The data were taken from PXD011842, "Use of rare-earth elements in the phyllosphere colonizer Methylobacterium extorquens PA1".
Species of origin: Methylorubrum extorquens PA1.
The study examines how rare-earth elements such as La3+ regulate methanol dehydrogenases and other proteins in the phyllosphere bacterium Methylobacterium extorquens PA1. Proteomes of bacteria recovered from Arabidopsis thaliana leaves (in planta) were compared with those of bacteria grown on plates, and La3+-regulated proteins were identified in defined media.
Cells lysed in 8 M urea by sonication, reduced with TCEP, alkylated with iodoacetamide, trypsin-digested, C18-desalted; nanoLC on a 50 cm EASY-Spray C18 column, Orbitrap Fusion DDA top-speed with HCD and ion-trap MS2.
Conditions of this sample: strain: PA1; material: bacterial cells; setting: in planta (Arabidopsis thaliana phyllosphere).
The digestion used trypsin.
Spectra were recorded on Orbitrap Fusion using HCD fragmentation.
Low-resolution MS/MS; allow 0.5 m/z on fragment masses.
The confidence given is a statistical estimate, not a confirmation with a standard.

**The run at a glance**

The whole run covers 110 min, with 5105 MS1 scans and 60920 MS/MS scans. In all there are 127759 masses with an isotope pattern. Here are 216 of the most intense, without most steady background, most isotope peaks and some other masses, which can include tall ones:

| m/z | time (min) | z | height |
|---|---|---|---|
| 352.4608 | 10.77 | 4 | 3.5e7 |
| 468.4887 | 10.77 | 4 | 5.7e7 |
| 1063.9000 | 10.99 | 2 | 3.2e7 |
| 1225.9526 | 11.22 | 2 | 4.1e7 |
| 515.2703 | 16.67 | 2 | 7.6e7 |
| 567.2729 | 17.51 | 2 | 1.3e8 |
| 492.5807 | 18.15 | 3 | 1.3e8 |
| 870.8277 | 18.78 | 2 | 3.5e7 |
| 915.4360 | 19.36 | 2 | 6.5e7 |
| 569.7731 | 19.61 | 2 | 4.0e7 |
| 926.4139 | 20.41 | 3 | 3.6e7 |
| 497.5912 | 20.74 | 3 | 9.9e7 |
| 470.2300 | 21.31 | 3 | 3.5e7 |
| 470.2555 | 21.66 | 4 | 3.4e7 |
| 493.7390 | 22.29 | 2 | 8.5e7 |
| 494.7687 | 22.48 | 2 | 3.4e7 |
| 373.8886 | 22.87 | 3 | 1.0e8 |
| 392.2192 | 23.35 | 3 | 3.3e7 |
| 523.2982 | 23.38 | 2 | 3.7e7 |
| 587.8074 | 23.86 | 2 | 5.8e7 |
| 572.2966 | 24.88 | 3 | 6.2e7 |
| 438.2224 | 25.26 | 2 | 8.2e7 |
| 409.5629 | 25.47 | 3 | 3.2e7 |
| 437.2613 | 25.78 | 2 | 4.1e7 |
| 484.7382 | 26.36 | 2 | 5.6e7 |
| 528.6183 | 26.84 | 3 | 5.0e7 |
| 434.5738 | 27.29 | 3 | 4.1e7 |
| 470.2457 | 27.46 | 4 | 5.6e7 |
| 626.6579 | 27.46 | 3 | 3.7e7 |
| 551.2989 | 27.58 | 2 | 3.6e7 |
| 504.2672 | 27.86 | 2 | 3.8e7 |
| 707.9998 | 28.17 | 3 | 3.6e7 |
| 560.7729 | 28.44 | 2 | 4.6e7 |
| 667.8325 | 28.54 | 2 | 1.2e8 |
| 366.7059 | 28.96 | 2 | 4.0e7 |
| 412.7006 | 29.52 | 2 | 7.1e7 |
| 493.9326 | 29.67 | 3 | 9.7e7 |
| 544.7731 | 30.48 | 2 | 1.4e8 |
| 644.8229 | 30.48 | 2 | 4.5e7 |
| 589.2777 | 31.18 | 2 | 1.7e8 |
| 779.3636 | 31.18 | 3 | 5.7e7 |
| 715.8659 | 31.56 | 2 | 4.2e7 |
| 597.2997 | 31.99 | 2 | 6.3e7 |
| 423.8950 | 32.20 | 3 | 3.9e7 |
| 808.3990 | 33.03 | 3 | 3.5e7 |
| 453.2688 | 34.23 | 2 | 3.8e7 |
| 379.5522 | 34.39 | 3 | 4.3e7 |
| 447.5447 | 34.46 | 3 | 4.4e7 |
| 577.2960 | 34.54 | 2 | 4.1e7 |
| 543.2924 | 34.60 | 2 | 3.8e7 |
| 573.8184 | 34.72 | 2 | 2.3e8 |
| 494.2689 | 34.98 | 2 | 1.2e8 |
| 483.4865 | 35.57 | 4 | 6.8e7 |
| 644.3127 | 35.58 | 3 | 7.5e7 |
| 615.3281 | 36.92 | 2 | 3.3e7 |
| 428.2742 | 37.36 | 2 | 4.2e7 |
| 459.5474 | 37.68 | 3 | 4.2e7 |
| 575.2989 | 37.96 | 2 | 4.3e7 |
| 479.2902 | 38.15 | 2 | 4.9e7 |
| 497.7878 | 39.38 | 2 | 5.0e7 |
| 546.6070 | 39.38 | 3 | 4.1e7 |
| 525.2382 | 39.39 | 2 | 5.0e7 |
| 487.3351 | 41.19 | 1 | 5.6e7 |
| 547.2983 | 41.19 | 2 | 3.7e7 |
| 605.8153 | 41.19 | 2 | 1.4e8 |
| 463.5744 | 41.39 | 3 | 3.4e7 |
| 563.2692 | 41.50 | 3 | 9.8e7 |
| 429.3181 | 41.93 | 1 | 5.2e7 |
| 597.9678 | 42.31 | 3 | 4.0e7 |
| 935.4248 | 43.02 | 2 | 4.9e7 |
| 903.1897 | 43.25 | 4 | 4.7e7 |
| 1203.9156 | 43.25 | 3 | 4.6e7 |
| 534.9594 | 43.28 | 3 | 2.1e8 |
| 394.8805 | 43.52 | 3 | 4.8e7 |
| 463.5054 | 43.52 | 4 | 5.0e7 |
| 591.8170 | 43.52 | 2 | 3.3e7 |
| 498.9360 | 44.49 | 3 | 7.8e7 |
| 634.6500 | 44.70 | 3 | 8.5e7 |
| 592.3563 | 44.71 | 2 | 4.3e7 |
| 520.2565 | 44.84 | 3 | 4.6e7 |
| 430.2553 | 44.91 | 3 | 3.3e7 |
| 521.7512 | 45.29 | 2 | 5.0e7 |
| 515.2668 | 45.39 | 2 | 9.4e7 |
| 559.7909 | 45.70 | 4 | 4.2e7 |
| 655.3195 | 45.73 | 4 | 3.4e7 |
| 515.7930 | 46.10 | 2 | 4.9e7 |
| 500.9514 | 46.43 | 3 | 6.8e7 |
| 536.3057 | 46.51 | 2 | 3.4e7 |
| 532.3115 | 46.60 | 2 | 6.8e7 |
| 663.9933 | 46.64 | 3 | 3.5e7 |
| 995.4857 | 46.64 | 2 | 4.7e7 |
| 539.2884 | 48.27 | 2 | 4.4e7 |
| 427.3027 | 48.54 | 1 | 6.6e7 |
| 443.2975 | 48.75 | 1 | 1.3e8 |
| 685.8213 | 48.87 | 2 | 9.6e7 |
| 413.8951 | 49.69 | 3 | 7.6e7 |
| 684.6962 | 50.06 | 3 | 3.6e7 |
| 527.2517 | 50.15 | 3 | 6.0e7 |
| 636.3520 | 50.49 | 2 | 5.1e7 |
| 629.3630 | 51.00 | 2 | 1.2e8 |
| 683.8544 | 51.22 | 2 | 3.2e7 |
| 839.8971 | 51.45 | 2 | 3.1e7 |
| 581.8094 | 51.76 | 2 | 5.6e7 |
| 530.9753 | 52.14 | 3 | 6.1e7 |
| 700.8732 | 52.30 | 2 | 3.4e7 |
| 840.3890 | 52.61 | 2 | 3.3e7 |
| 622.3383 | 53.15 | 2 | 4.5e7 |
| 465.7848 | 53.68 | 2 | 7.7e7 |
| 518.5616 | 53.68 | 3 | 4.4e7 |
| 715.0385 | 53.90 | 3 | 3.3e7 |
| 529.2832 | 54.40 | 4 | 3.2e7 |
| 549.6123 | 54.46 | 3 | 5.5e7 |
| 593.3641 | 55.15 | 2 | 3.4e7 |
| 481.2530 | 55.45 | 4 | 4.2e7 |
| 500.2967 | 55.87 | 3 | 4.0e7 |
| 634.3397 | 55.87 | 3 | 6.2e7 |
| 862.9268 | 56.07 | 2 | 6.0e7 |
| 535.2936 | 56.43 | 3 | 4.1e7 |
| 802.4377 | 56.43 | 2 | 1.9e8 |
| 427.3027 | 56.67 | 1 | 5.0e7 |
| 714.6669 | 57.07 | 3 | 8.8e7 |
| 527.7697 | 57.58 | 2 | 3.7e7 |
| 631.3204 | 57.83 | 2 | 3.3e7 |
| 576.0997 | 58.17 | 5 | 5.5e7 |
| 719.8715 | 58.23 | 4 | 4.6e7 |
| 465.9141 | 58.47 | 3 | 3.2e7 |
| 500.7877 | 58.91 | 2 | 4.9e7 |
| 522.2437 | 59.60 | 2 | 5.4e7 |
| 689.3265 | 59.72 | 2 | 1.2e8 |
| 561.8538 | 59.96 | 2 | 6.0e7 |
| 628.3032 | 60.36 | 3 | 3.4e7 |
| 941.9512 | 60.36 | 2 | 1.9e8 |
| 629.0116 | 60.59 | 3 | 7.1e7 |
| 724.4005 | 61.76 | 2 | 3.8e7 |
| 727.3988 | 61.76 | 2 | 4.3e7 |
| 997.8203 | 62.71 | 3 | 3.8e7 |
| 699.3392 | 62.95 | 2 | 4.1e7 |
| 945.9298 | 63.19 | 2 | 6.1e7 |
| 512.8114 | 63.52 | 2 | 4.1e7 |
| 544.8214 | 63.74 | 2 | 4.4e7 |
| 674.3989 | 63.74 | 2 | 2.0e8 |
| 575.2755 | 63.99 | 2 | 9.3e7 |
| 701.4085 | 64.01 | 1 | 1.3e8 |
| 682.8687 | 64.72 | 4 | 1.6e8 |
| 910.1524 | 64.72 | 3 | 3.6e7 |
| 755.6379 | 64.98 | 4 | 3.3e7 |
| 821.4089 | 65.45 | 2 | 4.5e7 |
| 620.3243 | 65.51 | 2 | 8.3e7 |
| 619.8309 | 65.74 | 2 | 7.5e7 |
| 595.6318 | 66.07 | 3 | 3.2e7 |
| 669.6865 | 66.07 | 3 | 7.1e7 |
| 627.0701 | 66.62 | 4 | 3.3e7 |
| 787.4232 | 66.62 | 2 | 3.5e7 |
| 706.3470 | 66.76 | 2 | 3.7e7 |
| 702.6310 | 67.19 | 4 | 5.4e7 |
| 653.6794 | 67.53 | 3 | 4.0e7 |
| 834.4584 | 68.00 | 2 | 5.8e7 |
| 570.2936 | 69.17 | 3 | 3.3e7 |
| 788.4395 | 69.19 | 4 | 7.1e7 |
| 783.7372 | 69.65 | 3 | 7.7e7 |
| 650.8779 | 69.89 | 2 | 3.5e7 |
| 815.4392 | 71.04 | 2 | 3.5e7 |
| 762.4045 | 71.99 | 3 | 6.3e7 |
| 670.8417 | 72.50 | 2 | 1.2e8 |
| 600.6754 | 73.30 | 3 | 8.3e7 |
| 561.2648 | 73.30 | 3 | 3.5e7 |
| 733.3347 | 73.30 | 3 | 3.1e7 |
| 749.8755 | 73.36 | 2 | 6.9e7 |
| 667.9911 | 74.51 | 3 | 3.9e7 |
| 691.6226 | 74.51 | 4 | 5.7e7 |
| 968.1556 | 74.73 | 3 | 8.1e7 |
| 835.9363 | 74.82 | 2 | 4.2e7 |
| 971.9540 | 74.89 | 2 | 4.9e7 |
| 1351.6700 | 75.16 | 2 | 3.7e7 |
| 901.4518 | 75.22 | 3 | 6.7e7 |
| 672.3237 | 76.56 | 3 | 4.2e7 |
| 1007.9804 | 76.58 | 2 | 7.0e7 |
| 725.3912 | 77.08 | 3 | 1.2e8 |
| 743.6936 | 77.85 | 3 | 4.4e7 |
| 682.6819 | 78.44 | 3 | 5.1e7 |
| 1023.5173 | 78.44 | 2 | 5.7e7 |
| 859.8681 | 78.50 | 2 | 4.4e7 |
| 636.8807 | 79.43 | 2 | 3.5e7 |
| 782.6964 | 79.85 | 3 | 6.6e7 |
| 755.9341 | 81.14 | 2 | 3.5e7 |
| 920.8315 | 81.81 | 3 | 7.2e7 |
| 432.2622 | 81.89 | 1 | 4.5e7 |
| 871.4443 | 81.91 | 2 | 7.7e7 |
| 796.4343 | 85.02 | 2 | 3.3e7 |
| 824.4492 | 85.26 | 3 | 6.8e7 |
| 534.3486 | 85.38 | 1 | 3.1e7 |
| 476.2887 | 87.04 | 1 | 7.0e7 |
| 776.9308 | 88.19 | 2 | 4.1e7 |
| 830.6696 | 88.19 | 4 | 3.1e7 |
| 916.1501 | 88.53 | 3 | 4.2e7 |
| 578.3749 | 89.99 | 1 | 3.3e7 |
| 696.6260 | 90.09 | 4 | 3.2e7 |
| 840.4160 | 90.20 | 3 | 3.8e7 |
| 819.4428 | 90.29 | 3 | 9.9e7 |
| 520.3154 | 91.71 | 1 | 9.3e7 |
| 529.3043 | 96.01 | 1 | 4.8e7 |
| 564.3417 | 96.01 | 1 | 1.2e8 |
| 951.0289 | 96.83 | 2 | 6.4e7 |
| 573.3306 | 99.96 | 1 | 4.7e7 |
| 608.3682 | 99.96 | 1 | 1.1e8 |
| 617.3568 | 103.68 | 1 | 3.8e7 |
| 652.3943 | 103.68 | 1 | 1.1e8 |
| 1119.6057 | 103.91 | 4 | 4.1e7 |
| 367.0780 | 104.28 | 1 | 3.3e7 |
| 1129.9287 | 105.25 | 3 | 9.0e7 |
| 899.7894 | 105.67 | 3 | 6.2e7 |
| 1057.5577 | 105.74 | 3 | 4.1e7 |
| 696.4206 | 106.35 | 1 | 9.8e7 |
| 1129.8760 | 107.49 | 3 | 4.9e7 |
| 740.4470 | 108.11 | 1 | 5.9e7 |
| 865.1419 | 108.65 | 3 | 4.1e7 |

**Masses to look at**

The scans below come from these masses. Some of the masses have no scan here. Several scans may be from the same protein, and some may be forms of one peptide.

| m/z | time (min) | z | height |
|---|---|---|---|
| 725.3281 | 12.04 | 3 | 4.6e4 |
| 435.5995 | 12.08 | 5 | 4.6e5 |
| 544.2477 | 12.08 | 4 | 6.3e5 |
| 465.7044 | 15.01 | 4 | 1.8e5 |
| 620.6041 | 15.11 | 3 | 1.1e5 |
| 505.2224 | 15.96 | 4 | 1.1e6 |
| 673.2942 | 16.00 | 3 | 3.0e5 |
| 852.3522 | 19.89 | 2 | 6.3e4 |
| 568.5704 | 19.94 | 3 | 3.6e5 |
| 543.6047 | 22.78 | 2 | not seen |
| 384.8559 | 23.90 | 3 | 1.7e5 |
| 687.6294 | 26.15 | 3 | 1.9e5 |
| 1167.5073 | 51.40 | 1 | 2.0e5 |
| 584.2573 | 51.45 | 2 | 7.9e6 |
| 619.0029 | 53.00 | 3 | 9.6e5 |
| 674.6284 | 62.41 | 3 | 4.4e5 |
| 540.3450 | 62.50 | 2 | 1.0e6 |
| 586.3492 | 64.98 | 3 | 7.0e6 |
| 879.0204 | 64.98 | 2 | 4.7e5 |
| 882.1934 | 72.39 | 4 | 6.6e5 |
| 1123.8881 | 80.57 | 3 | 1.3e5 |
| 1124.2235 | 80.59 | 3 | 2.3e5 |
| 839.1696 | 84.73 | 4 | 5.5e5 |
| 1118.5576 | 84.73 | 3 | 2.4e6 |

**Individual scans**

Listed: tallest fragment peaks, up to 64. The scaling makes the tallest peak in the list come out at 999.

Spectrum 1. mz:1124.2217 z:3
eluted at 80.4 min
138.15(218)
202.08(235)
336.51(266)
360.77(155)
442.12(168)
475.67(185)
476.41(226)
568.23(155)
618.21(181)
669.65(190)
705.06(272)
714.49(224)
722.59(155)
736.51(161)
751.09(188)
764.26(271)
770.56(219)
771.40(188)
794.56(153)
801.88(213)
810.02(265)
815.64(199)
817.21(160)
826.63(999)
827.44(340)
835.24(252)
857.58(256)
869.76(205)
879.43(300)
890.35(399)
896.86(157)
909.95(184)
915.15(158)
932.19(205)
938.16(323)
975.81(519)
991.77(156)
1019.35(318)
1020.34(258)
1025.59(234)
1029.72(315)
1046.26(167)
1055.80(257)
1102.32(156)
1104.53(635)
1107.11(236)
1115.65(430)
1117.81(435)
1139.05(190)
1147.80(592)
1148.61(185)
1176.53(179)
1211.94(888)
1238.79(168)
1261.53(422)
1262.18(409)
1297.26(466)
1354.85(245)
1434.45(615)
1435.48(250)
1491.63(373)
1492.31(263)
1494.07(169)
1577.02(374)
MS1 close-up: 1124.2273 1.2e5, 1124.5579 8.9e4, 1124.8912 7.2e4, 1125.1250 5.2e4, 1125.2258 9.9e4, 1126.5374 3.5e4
First choice: AM(+15.99)GLNC(+57.02)DAVQ(+0.98)SGISGLQPFSC(+57.02)PLPSPRPLGAR [0.30] / AM(+15.99)GLNC(+57.02)DAVQSGISGLQ(+0.98)PFSC(+57.02)PLPSPRPLGAR [0.25] / AM(+15.99)GLNC(+57.02)DAVQSGISGLQPFSC(+57.02)PLPSPRPLGAR at M+1 [0.05]
From: Uncharacterized protein (TK0001_3328, A0A2N9ARY1, Methylorubrum extorquens), if the peptide is right
Fragment assignments for the leading candidate: 669.65: y6, 826.63: y15^2, 890.35: y16^2, 975.81: y18^2, 1019.35: y19^2, 1104.53: y21^2, 736.51: y21^3, 1147.80: y22^2, 1211.94: y23^2, 1261.53: y24^2, 1297.26: y25^2, 1354.85: y26^2, 1434.45: y27^2, 1491.63: y28^2, 1577.02: y30^2, 938.16: y17-H2O^2

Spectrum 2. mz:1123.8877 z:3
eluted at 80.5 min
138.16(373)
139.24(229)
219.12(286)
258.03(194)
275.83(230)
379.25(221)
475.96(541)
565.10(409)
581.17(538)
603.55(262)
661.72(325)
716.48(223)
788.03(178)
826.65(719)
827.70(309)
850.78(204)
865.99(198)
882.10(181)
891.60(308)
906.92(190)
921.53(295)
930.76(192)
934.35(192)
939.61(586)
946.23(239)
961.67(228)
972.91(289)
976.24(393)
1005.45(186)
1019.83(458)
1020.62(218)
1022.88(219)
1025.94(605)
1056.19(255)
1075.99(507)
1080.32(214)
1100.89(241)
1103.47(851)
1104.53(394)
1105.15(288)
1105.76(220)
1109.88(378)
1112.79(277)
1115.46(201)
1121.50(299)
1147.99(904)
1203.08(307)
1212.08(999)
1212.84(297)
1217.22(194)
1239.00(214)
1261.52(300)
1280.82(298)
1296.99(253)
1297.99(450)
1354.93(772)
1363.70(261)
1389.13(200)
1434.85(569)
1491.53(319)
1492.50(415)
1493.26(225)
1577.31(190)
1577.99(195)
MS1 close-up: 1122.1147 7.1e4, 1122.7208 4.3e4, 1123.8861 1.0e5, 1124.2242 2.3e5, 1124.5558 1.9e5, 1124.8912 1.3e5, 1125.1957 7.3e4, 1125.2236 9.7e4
First choice: AM(+15.99)GLNC(+57.02)DAVQSGISGLQPFSC(+57.02)PLPSPRPLGAR [0.90]
From: Uncharacterized protein (TK0001_3328, A0A2N9ARY1, Methylorubrum extorquens)
Fragment assignments: 475.96: y9^2, 581.17: y11^2, 826.65: y15^2, 1075.99: y20^2, 1147.99: y22^2, 1212.08: y23^2, 1261.52: y24^2, 1296.99: y25^2, 1491.53: y28^2, 219.12: b2, 1025.94: b20^2, 258.03: b3-H2O, 972.91: b19-H2O^2

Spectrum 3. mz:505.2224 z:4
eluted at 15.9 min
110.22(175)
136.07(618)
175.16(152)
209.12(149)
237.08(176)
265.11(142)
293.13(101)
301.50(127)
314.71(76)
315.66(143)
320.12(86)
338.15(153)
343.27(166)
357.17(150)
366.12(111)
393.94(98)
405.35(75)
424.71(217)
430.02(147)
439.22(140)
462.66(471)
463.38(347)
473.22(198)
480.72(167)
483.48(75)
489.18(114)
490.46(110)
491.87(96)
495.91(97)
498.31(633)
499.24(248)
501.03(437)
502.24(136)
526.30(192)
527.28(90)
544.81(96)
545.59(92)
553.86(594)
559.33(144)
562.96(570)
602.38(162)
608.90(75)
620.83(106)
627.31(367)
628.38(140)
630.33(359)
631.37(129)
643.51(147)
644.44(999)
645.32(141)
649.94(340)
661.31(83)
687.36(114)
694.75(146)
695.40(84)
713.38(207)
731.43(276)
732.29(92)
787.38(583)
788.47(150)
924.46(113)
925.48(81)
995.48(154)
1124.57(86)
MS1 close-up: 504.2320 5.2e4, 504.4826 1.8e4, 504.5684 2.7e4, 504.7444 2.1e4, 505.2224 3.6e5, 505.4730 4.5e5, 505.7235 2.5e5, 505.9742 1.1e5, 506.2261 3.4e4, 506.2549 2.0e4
First choice: ASRGEETYEAHC(+57.02)TSTYR [0.99]
From: DUF4440 domain-containing protein (TK0001_0502, A0A2N9AIA5, Methylorubrum extorquens)
Fragment assignments: 175.16: y1, 338.15: y2, 439.22: y3, 526.30: y4, 627.31: y5, 787.38: y6, 924.46: y7, 462.66: y7^2, 995.48: y8, 498.31: y8^2, 1124.57: y9, 562.96: y9^2, 644.44: y10^2, 694.75: y11^2, 620.83: y15^3, 649.94: y16^3, 630.33: b6, 315.66: b6^2, 731.43: b7, 366.12: b7^2, 553.86: y9-H2O^2, 713.38: b7-H2O, 405.35: b11-H2O^3, 687.36: b12-H2O^2, 501.03: parent-H2O^4, 110.22: imm H, 136.07: imm Y, 527.28: y4 isotope, 628.38: y5 isotope, 631.37: b6 isotope, 732.29: b7 isotope, 788.47: y6 isotope, 925.48: y7 isotope

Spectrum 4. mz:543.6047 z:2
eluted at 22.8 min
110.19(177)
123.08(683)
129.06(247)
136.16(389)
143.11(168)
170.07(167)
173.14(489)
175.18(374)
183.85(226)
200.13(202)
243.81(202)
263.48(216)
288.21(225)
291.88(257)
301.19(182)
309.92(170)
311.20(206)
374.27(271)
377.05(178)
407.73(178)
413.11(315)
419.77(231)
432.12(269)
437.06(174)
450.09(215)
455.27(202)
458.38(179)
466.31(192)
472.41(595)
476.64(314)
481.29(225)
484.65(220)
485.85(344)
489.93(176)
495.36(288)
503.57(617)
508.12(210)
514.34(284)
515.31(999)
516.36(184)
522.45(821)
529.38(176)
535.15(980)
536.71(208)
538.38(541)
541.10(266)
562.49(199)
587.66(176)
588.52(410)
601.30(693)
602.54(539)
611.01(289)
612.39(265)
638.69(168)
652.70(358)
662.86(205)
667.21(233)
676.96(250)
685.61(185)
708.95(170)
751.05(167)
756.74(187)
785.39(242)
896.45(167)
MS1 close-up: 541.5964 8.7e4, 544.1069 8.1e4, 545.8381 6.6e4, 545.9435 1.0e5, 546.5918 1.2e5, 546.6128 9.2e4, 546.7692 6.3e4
First choice: not identified

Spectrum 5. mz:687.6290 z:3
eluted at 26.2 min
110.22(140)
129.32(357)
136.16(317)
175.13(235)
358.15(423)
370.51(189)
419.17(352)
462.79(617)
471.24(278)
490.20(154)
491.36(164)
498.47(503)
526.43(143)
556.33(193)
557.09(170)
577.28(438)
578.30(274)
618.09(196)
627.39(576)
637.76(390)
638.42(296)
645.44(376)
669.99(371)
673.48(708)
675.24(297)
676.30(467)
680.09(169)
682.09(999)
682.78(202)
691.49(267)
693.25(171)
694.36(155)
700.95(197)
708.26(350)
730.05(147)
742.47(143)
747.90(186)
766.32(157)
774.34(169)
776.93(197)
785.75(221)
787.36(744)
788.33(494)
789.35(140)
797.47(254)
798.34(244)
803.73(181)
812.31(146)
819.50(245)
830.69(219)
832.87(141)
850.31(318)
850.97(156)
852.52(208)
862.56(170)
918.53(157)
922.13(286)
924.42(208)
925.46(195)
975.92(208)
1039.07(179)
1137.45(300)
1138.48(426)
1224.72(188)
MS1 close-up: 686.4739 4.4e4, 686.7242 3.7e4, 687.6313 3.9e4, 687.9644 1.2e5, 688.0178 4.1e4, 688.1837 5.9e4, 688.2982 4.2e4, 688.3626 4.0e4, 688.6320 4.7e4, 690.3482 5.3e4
Relative to scan 3, the neutral mass is about 43.00 Da heavier. Shared peaks include scan 3's y1, y4, y5, y6, y7, y7^2 and y8^2. Moved by the same mass: scan 3's b6 to 673.48, b7 to 774.34.
First choice: (+43.01)-ASRGEETYEAHC(+57.02)TSTYR [0.80]
From: DUF4440 domain-containing protein (TK0001_0502, A0A2N9AIA5, Methylorubrum extorquens), if the peptide is right
Fragment assignments: 175.13: y1, 526.43: y4, 627.39: y5, 787.36: y6, 924.42: y7, 462.79: y7^2, 498.47: y8^2, 852.52: y14^2, 358.15: b3, 673.48: b6, 774.34: b7, 1137.45: b10, 637.76: b11^2, 812.31: b14^2, 862.56: b15^2, 110.22: imm H, 136.16: imm Y

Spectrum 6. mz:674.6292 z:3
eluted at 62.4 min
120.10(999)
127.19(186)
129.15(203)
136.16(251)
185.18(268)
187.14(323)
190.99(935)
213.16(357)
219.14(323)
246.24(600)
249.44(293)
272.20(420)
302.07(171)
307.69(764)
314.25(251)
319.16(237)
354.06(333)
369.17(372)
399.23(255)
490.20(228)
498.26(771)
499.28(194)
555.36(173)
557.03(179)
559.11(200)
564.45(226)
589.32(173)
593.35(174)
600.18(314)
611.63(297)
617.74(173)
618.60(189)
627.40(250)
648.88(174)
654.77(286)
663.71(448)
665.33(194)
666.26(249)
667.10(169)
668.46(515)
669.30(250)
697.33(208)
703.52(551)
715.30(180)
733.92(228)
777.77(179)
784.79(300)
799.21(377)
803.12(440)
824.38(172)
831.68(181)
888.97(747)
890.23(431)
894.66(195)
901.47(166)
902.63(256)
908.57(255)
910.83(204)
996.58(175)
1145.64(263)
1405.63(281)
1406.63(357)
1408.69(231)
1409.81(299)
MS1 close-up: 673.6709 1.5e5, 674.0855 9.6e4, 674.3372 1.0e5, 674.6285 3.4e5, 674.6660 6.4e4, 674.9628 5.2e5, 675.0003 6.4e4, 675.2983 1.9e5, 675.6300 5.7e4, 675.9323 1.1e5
First choice: unknown

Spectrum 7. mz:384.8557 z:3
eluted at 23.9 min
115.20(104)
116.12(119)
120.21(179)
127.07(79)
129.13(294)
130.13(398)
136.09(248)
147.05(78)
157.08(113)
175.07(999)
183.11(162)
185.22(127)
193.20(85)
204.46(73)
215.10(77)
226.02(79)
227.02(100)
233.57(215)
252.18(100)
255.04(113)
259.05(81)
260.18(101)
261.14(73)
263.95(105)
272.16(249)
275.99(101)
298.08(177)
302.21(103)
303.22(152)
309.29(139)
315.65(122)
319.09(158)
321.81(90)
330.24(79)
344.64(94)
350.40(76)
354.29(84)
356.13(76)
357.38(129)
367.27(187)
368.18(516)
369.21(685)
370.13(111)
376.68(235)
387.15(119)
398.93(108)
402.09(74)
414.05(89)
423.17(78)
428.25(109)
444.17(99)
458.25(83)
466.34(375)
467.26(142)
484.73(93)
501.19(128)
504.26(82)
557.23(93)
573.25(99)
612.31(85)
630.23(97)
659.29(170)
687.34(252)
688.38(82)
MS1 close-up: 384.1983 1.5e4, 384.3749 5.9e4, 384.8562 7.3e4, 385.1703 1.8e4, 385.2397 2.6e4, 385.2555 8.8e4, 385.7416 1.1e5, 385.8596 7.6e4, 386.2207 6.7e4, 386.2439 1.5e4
First choice: DRDWGGPPPR [0.99]
From: Uncharacterized protein (TK0001_3328, A0A2N9ARY1, Methylorubrum extorquens)
Fragment assignments: 175.07: y1, 369.21: y3, 466.34: y4, 387.15: b3, 573.25: b4, 630.23: b5, 315.65: b5^2, 687.34: b6, 157.08: y1-H2O, 272.16: y2 or b2, 467.26: y4 isotope, 688.38: b6 isotope

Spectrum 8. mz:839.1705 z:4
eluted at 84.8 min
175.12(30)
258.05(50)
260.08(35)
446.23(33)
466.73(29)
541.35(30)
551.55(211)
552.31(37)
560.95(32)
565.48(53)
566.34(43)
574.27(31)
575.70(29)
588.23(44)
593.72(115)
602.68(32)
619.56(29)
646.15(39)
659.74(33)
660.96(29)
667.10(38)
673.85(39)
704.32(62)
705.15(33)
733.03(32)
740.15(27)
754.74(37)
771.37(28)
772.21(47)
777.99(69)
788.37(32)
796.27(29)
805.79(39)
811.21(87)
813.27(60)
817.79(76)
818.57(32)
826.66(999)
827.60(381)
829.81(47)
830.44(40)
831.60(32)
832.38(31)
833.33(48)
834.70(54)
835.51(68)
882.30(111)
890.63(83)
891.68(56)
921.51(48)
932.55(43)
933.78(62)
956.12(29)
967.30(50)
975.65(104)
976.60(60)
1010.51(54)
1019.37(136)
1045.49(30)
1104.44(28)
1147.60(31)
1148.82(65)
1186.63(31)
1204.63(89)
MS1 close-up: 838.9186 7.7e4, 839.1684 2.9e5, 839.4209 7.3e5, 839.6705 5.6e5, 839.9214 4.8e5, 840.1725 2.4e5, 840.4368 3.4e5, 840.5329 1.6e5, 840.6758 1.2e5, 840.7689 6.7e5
First choice: AMGLNC(+57.02)DAVQSGISGLQPFSC(+57.02)PLPSPRPLGAR [0.90]
From: Uncharacterized protein (TK0001_3328, A0A2N9ARY1, Methylorubrum extorquens)
Fragment assignments: 826.66: y15^2, 890.63: y16^2, 975.65: y18^2, 1019.37: y19^2, 260.08: b3, 833.33: b8, 1204.63: b12, 882.30: y16-NH3^2

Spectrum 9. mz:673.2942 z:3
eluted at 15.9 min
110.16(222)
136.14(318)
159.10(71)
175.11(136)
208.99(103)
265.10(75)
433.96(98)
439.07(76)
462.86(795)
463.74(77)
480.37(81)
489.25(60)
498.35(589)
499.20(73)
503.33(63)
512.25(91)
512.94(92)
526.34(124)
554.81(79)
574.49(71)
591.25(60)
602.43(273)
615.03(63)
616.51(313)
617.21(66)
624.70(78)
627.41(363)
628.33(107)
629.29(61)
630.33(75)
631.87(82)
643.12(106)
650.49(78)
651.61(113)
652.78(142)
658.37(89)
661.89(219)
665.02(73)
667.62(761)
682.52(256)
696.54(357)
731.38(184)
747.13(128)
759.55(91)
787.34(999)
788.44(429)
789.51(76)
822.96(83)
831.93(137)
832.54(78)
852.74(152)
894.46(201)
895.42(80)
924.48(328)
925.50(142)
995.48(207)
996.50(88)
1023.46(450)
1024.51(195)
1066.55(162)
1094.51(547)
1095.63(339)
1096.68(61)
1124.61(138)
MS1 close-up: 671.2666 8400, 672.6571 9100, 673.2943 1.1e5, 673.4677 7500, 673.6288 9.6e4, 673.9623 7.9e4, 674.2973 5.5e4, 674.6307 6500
The same neutral mass as scan 3, in a different charge state and at about the same time. The peaks in common include scan 3's y4, y5, y6, y7, y7^2, y8, y8^2 and y9.
First choice: ASRGEETYEAHC(+57.02)TSTYR [0.99]
From: DUF4440 domain-containing protein (TK0001_0502, A0A2N9AIA5, Methylorubrum extorquens)
Fragment assignments: 175.11: y1, 526.34: y4, 627.41: y5, 787.34: y6, 924.48: y7, 462.86: y7^2, 995.48: y8, 498.35: y8^2, 1124.61: y9, 759.55: y12^2, 852.74: y14^2, 159.10: b2, 630.33: b6, 731.38: b7, 894.46: b8, 1023.46: b9, 512.25: b9^2, 1094.51: b10, 616.51: b11^2, 696.54: b12^2, 747.13: b13^2, 489.25: y8-H2O^2, 503.33: b9-H2O^2, 831.93: b15-H2O^2, 667.62: parent-H2O^3, 110.16: imm H, 136.14: imm Y, 628.33: y5 isotope, 788.44: y6 isotope, 895.42: b8 isotope, 925.50: y7 isotope, 996.50: y8 isotope, 1024.51: b9 isotope, 1095.63: b10 isotope

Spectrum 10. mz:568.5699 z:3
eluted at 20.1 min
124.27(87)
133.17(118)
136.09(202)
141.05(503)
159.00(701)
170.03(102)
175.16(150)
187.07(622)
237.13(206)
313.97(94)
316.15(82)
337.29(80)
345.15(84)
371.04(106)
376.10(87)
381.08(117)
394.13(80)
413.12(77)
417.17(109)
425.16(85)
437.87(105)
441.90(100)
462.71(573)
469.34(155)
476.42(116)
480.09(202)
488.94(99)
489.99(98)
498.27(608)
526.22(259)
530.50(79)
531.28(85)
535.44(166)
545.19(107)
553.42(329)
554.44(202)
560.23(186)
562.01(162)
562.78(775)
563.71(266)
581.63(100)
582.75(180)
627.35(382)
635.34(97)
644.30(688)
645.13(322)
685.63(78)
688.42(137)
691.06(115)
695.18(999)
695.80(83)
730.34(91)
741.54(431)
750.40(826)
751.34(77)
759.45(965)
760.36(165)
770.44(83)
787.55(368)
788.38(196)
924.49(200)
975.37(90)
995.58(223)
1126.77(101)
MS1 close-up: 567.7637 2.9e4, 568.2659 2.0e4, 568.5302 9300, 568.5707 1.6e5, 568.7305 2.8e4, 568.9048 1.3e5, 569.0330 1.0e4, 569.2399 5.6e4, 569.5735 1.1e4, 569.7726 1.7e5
Against scan 3, this peptide measures about 314.17 Da lighter. The peaks in common include scan 3's y5, y6, y7, y7^2, y8, y8^2, y10^2 and y11^2. Moved by the same mass: that scan's b6 to 316.15 (b3 here), b7 to 417.17 (b4 here).
First choice: GEETYEAHC(+57.02)TSTYR [0.99]
From: DUF4440 domain-containing protein (TK0001_0502, A0A2N9AIA5, Methylorubrum extorquens)
Fragment assignments: 175.16: y1, 526.22: y4, 627.35: y5, 787.55: y6, 924.49: y7, 462.71: y7^2, 995.58: y8, 498.27: y8^2, 644.30: y10^2, 695.18: y11^2, 759.45: y12^2, 187.07: b2, 316.15: b3, 417.17: b4, 770.44: y6-NH3, 685.63: y11-H2O^2, 530.50: b9-H2O^2, 159.00: a2, 136.09: imm Y, 788.38: y6 isotope

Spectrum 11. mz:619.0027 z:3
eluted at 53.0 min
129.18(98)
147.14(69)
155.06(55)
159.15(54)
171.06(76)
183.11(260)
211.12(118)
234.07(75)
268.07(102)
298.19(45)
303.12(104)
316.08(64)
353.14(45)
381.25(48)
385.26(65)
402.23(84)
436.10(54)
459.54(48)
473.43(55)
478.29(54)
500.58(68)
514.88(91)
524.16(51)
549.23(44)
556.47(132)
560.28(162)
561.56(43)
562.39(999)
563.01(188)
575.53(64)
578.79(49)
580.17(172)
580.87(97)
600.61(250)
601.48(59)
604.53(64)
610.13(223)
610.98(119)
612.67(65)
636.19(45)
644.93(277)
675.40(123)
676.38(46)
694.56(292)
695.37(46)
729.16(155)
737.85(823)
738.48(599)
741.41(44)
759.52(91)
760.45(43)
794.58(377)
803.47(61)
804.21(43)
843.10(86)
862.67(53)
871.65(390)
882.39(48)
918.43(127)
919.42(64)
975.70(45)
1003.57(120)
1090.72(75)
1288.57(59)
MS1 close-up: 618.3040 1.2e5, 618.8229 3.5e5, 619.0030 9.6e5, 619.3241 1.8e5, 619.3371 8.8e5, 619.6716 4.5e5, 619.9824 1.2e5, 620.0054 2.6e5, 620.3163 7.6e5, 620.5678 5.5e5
First choice: LGPLSVEIQDKDSAVGAR [0.99]
From: Uncharacterized protein (BK022_08050, A0A1S1P745, Methylorubrum extorquens)
Fragment assignments: 303.12: y3, 402.23: y4, 560.28: y6, 675.40: y7, 803.47: y8, 918.43: y9, 580.17: y11^2, 1288.57: y12, 644.93: y12^2, 694.56: y13^2, 737.85: y14^2, 794.58: y15^2, 843.10: y16^2, 562.39: y16^3, 871.65: y17^2, 171.06: b2, 268.07: b3, 381.25: b4, 385.26: y4-NH3, 514.88: y10-H2O^2, 549.23: b6-H2O, 676.38: y7 isotope, 919.42: y9 isotope

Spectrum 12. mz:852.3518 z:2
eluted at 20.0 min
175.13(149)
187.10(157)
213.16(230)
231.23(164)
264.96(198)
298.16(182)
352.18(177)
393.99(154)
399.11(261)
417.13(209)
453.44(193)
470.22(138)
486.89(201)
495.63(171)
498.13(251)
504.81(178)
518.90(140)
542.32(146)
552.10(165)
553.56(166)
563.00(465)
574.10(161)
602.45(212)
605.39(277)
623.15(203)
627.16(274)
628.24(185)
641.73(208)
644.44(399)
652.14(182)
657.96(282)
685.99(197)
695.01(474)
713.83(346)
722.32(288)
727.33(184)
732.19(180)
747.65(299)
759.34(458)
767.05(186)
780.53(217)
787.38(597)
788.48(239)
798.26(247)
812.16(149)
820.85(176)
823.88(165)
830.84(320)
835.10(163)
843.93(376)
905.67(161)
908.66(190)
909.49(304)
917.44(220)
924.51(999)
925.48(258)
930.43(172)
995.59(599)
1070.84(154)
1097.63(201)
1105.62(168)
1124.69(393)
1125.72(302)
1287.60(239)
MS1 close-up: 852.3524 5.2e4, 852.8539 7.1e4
The same neutral mass as scan 10, at another charge and at about the same time. Recurring here: scan 10's y1, y5, y6, y7, y8, y10^2, y11^2 and y12^2.
First choice: GEETYEAHC(+57.02)TSTYR [0.99]
From: DUF4440 domain-containing protein (TK0001_0502, A0A2N9AIA5, Methylorubrum extorquens)
Fragment assignments: 175.13: y1, 627.16: y5, 787.38: y6, 924.51: y7, 995.59: y8, 1124.69: y9, 563.00: y9^2, 1287.60: y10, 644.44: y10^2, 695.01: y11^2, 759.34: y12^2, 823.88: y13^2, 187.10: b2, 417.13: b4, 780.53: b7, 917.44: b8, 298.16: b3-H2O, 399.11: b4-H2O, 788.48: y6 isotope, 925.48: y7 isotope, 1125.72: y9 isotope

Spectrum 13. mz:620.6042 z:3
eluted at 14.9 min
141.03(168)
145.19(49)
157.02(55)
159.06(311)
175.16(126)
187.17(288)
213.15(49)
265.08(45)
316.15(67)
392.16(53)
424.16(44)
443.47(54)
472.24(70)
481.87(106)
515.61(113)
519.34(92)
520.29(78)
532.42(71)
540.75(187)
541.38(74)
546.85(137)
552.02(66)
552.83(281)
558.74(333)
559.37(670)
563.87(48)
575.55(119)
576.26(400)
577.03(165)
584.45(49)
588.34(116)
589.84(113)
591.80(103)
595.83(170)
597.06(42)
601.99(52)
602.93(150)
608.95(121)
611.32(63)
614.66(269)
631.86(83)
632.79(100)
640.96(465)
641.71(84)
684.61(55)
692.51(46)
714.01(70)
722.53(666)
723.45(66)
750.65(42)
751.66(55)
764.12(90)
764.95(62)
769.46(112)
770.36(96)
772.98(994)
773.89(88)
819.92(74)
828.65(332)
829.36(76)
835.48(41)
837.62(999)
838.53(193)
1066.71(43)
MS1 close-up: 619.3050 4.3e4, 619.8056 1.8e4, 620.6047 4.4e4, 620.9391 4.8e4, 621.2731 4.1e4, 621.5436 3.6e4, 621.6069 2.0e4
Against scan 12, this peptide measures about 156.10 Da heavier. The peaks in common include that scan's b2 and y1. Moved by the same mass, divided by the ion's charge: scan 12's y9^2 to 640.96 (y10^2 here), y10^2 to 722.53 (y11^2 here), y11^2 to 772.98 (y12^2 here), y12^2 to 837.62 (y13^2 here).
First choice: GEETYEAHC(+57.02)TSTYRR [0.99]
From: DUF4440 domain-containing protein (TK0001_0502, A0A2N9AIA5, Methylorubrum extorquens)
Fragment assignments: 175.16: y1, 472.24: y7^2, 540.75: y8^2, 576.26: y9^2, 640.96: y10^2, 722.53: y11^2, 772.98: y12^2, 837.62: y13^2, 558.74: y13^3, 187.17: b2, 316.15: b3, 589.84: b10^2, 631.86: y10-H2O^2, 764.12: y12-H2O^2, 828.65: y13-H2O^2, 159.06: a2, 614.66: parent-H2O^3

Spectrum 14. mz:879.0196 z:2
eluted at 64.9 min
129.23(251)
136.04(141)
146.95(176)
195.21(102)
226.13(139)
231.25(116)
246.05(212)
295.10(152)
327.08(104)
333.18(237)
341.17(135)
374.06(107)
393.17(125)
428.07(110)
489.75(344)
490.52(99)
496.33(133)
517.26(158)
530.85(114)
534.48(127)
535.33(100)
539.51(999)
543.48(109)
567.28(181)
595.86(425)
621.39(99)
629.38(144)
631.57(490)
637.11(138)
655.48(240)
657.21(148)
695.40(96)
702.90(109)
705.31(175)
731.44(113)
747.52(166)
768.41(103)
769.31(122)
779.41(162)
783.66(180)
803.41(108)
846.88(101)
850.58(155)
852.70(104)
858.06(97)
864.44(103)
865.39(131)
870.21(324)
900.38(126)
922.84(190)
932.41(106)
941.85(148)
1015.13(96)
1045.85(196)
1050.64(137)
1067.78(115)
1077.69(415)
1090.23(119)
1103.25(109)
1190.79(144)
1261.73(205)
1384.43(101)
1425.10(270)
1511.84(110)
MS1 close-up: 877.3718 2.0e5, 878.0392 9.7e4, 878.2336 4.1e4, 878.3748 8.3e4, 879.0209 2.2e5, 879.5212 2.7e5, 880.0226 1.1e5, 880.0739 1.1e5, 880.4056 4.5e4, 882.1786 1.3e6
First choice: IARPQEGLIVIAYSVK [0.99]
From: DUF4440 domain-containing protein (TK0001_0502, A0A2N9AIA5, Methylorubrum extorquens)
Fragment assignments: 146.95: y1, 246.05: y2, 333.18: y3, 496.33: y4, 567.28: y5, 779.41: y7, 341.17: b3, 695.40: b6, 865.39: b8, 489.75: b9^2, 1077.69: b10, 539.51: b10^2, 1190.79: b11, 595.86: b11^2, 1261.73: b12, 631.57: b12^2, 1511.84: b14, 870.21: parent-H2O^2, 136.04: imm Y

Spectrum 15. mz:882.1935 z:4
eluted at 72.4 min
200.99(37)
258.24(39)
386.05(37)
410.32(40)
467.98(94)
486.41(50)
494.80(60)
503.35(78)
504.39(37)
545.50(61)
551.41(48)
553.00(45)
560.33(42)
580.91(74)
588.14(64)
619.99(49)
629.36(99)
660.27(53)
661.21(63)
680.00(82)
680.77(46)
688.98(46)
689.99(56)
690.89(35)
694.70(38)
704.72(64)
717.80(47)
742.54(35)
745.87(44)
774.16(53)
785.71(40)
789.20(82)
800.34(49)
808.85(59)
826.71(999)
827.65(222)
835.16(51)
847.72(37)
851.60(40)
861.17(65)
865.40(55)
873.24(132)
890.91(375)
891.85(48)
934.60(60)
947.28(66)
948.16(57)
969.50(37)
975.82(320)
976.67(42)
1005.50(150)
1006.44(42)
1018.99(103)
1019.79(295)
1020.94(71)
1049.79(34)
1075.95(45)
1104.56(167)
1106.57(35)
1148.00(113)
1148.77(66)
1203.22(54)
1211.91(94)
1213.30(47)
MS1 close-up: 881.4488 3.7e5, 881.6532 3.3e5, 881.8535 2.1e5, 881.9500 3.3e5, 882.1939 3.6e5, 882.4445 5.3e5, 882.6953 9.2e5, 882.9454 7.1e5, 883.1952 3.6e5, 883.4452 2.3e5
Relative to scan 2, the neutral mass is about 156.10 Da heavier. The peaks in common include that scan's y15^2, y22^2 and y23^2.
First choice: RAM(+15.99)GLNC(+57.02)DAVQSGISGLQPFSC(+57.02)PLPSPRPLGAR [0.99]
From: Uncharacterized protein (TK0001_3328, A0A2N9ARY1, Methylorubrum extorquens)
Fragment assignments: 826.71: y15^2, 890.91: y16^2, 947.28: y17^2, 975.82: y18^2, 1018.99: y19^2, 1148.00: y22^2, 1211.91: y23^2, 545.50: b5, 934.60: b8, 467.98: b8^2, 1005.50: b9, 1104.56: b10, 789.20: b15^2, 680.00: y19^3 or b13-H2O^2, 1006.44: b9 isotope

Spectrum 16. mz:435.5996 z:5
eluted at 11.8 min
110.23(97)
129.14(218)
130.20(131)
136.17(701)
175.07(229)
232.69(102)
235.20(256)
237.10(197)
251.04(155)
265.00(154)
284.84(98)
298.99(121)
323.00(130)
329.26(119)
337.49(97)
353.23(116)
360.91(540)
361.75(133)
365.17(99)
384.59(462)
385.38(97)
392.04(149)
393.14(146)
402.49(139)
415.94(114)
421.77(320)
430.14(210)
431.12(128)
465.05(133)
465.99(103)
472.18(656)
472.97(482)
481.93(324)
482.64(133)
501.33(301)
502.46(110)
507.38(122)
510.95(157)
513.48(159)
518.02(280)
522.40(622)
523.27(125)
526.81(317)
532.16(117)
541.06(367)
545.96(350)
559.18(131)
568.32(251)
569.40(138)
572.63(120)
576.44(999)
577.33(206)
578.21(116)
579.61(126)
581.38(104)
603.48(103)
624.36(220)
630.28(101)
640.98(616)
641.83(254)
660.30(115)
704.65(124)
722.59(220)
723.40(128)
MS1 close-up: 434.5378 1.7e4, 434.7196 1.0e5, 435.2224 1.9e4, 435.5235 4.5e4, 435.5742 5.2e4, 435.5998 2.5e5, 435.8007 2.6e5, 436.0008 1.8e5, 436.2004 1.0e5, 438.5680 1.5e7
Relative to scan 9, this peptide measures about 156.10 Da heavier. The peaks in common include that scan's b6 and y1. Shifted by that mass, divided by the ion's charge: scan 9's y8^2 to 576.44 (y9^2 here).
First choice: ASRGEETYEAHC(+57.02)TSTYRR [0.99]
From: DUF4440 domain-containing protein (TK0001_0502, A0A2N9AIA5, Methylorubrum extorquens)
Fragment assignments: 175.07: y1, 472.18: y7^2, 576.44: y9^2, 384.59: y9^3, 640.98: y10^2, 722.59: y11^2, 481.93: y11^3, 501.33: b5, 630.28: b6, 110.23: imm H, 136.17: imm Y, 502.46: b5 isotope

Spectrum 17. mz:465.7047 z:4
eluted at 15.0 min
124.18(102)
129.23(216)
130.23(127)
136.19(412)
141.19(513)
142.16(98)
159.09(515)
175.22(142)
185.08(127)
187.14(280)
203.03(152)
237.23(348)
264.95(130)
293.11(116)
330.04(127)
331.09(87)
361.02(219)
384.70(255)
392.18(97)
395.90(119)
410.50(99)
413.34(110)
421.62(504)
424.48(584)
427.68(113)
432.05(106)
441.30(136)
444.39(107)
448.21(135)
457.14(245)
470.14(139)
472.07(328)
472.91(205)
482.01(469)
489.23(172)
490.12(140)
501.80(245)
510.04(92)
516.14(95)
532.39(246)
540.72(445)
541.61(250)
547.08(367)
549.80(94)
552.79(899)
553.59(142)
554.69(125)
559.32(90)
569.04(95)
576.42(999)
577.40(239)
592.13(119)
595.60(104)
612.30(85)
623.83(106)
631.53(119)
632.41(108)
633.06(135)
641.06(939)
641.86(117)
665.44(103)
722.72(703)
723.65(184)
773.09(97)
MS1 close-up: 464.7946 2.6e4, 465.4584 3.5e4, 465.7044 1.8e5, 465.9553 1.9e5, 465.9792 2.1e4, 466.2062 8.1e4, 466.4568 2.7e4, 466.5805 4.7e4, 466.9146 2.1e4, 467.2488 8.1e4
Same neutral mass as scan 13, in a different charge state and at about the same time. Recurring here: that scan's b2, y1, y7^2, y8^2, y9^2, y10^2, y11^2 and y12^2.
First choice: GEETYEAHC(+57.02)TSTYRR [0.99]
From: DUF4440 domain-containing protein (TK0001_0502, A0A2N9AIA5, Methylorubrum extorquens)
Fragment assignments: 175.22: y1, 472.07: y7^2, 540.72: y8^2, 576.42: y9^2, 641.06: y10^2, 722.72: y11^2, 482.01: y11^3, 773.09: y12^2, 187.14: b2, 159.09: a2, 136.19: imm Y

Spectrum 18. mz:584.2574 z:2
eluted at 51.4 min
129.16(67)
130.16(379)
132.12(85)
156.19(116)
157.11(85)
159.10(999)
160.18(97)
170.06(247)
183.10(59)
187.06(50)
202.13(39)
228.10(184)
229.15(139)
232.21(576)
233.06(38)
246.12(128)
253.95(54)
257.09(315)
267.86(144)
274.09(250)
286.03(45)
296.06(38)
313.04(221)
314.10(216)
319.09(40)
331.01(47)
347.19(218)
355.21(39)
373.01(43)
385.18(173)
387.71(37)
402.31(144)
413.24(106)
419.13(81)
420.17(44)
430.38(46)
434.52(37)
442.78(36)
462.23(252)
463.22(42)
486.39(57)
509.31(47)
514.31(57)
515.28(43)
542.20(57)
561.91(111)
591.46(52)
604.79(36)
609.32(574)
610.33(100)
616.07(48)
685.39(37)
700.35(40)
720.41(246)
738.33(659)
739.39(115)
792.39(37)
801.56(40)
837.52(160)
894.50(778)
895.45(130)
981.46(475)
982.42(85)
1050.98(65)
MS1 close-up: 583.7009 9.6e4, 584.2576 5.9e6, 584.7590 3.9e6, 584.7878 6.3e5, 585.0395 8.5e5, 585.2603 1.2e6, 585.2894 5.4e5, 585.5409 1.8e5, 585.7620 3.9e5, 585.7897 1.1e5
First choice: WSGVEFDDGR [0.99]
From: DUF4440 domain-containing protein (TK0001_0502, A0A2N9AIA5, Methylorubrum extorquens)
Fragment assignments: 232.21: y2, 347.19: y3, 462.23: y4, 609.32: y5, 738.33: y6, 837.52: y7, 419.13: y7^2, 894.50: y8, 981.46: y9, 274.09: b2, 430.38: b4, 720.41: y6-H2O, 313.04: b3-H2O, 413.24: b4-NH3, 246.12: a2, 402.31: a4, 463.22: y4 isotope, 610.33: y5 isotope, 739.39: y6 isotope, 895.45: y8 isotope, 982.42: y9 isotope

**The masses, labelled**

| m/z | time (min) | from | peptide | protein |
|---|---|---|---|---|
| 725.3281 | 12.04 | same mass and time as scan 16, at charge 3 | ASRGEETYEAHC(+57.02)TSTYRR | DUF4440 domain-containing protein (A0A2N9AIA5) |
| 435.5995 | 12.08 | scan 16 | ASRGEETYEAHC(+57.02)TSTYRR | DUF4440 domain-containing protein (A0A2N9AIA5) |
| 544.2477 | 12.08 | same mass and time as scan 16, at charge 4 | ASRGEETYEAHC(+57.02)TSTYRR | DUF4440 domain-containing protein (A0A2N9AIA5) |
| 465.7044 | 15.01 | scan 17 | GEETYEAHC(+57.02)TSTYRR | DUF4440 domain-containing protein (A0A2N9AIA5) |
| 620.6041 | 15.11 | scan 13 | GEETYEAHC(+57.02)TSTYRR | DUF4440 domain-containing protein (A0A2N9AIA5) |
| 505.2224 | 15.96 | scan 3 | ASRGEETYEAHC(+57.02)TSTYR | DUF4440 domain-containing protein (A0A2N9AIA5) |
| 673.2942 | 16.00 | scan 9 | ASRGEETYEAHC(+57.02)TSTYR | DUF4440 domain-containing protein (A0A2N9AIA5) |
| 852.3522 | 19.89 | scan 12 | GEETYEAHC(+57.02)TSTYR | DUF4440 domain-containing protein (A0A2N9AIA5) |
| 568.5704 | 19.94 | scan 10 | GEETYEAHC(+57.02)TSTYR | DUF4440 domain-containing protein (A0A2N9AIA5) |
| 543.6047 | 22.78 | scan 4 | unassigned | - |
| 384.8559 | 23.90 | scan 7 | DRDWGGPPPR | Uncharacterized protein (A0A2N9ARY1) |
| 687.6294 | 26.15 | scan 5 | (+43.01)-ASRGEETYEAHC(+57.02)TSTYR (uncertain) | DUF4440 domain-containing protein (A0A2N9AIA5), if the peptide is right |
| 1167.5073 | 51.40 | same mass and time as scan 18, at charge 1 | WSGVEFDDGR | DUF4440 domain-containing protein (A0A2N9AIA5) |
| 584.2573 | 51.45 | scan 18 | WSGVEFDDGR | DUF4440 domain-containing protein (A0A2N9AIA5) |
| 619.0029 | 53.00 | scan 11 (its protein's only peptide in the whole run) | LGPLSVEIQDKDSAVGAR | Uncharacterized protein (A0A1S1P745) (rests on one peptide) |
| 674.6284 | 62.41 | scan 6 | unassigned | - |
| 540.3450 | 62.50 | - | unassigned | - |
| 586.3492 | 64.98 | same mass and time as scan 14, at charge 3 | IARPQEGLIVIAYSVK | DUF4440 domain-containing protein (A0A2N9AIA5) |
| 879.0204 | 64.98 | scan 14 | IARPQEGLIVIAYSVK | DUF4440 domain-containing protein (A0A2N9AIA5) |
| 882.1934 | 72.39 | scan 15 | RAM(+15.99)GLNC(+57.02)DAVQSGISGLQPFSC(+57.02)PLPSPRPLGAR | Uncharacterized protein (A0A2N9ARY1) |
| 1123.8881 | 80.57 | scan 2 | AM(+15.99)GLNC(+57.02)DAVQSGISGLQPFSC(+57.02)PLPSPRPLGAR | Uncharacterized protein (A0A2N9ARY1) |
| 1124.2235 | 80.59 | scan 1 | AM(+15.99)GLNC(+57.02)DAVQ(+0.98)SGISGLQPFSC(+57.02)PLPSPRPLGAR (only a guess) | Uncharacterized protein (A0A2N9ARY1), if the peptide is right |
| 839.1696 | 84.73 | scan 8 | AMGLNC(+57.02)DAVQSGISGLQPFSC(+57.02)PLPSPRPLGAR | Uncharacterized protein (A0A2N9ARY1) |
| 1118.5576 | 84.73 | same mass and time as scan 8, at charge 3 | AMGLNC(+57.02)DAVQSGISGLQPFSC(+57.02)PLPSPRPLGAR | Uncharacterized protein (A0A2N9ARY1) |

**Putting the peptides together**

- Scans 2, 7, 8 and 15: 3 peptides of Uncharacterized protein (TK0001_3328, A0A2N9ARY1, Methylorubrum extorquens). These scans cover residues 44-86 of its 108 residues. Scan 1 may belong here too.
- Scans 3, 9, 10, 12, 13, 14, 16, 17 and 18: 6 peptides of DUF4440 domain-containing protein (TK0001_0502, A0A2N9AIA5, Methylorubrum extorquens). These scans cover residues 55-98 of its 124 residues. Scan 5 may belong here too.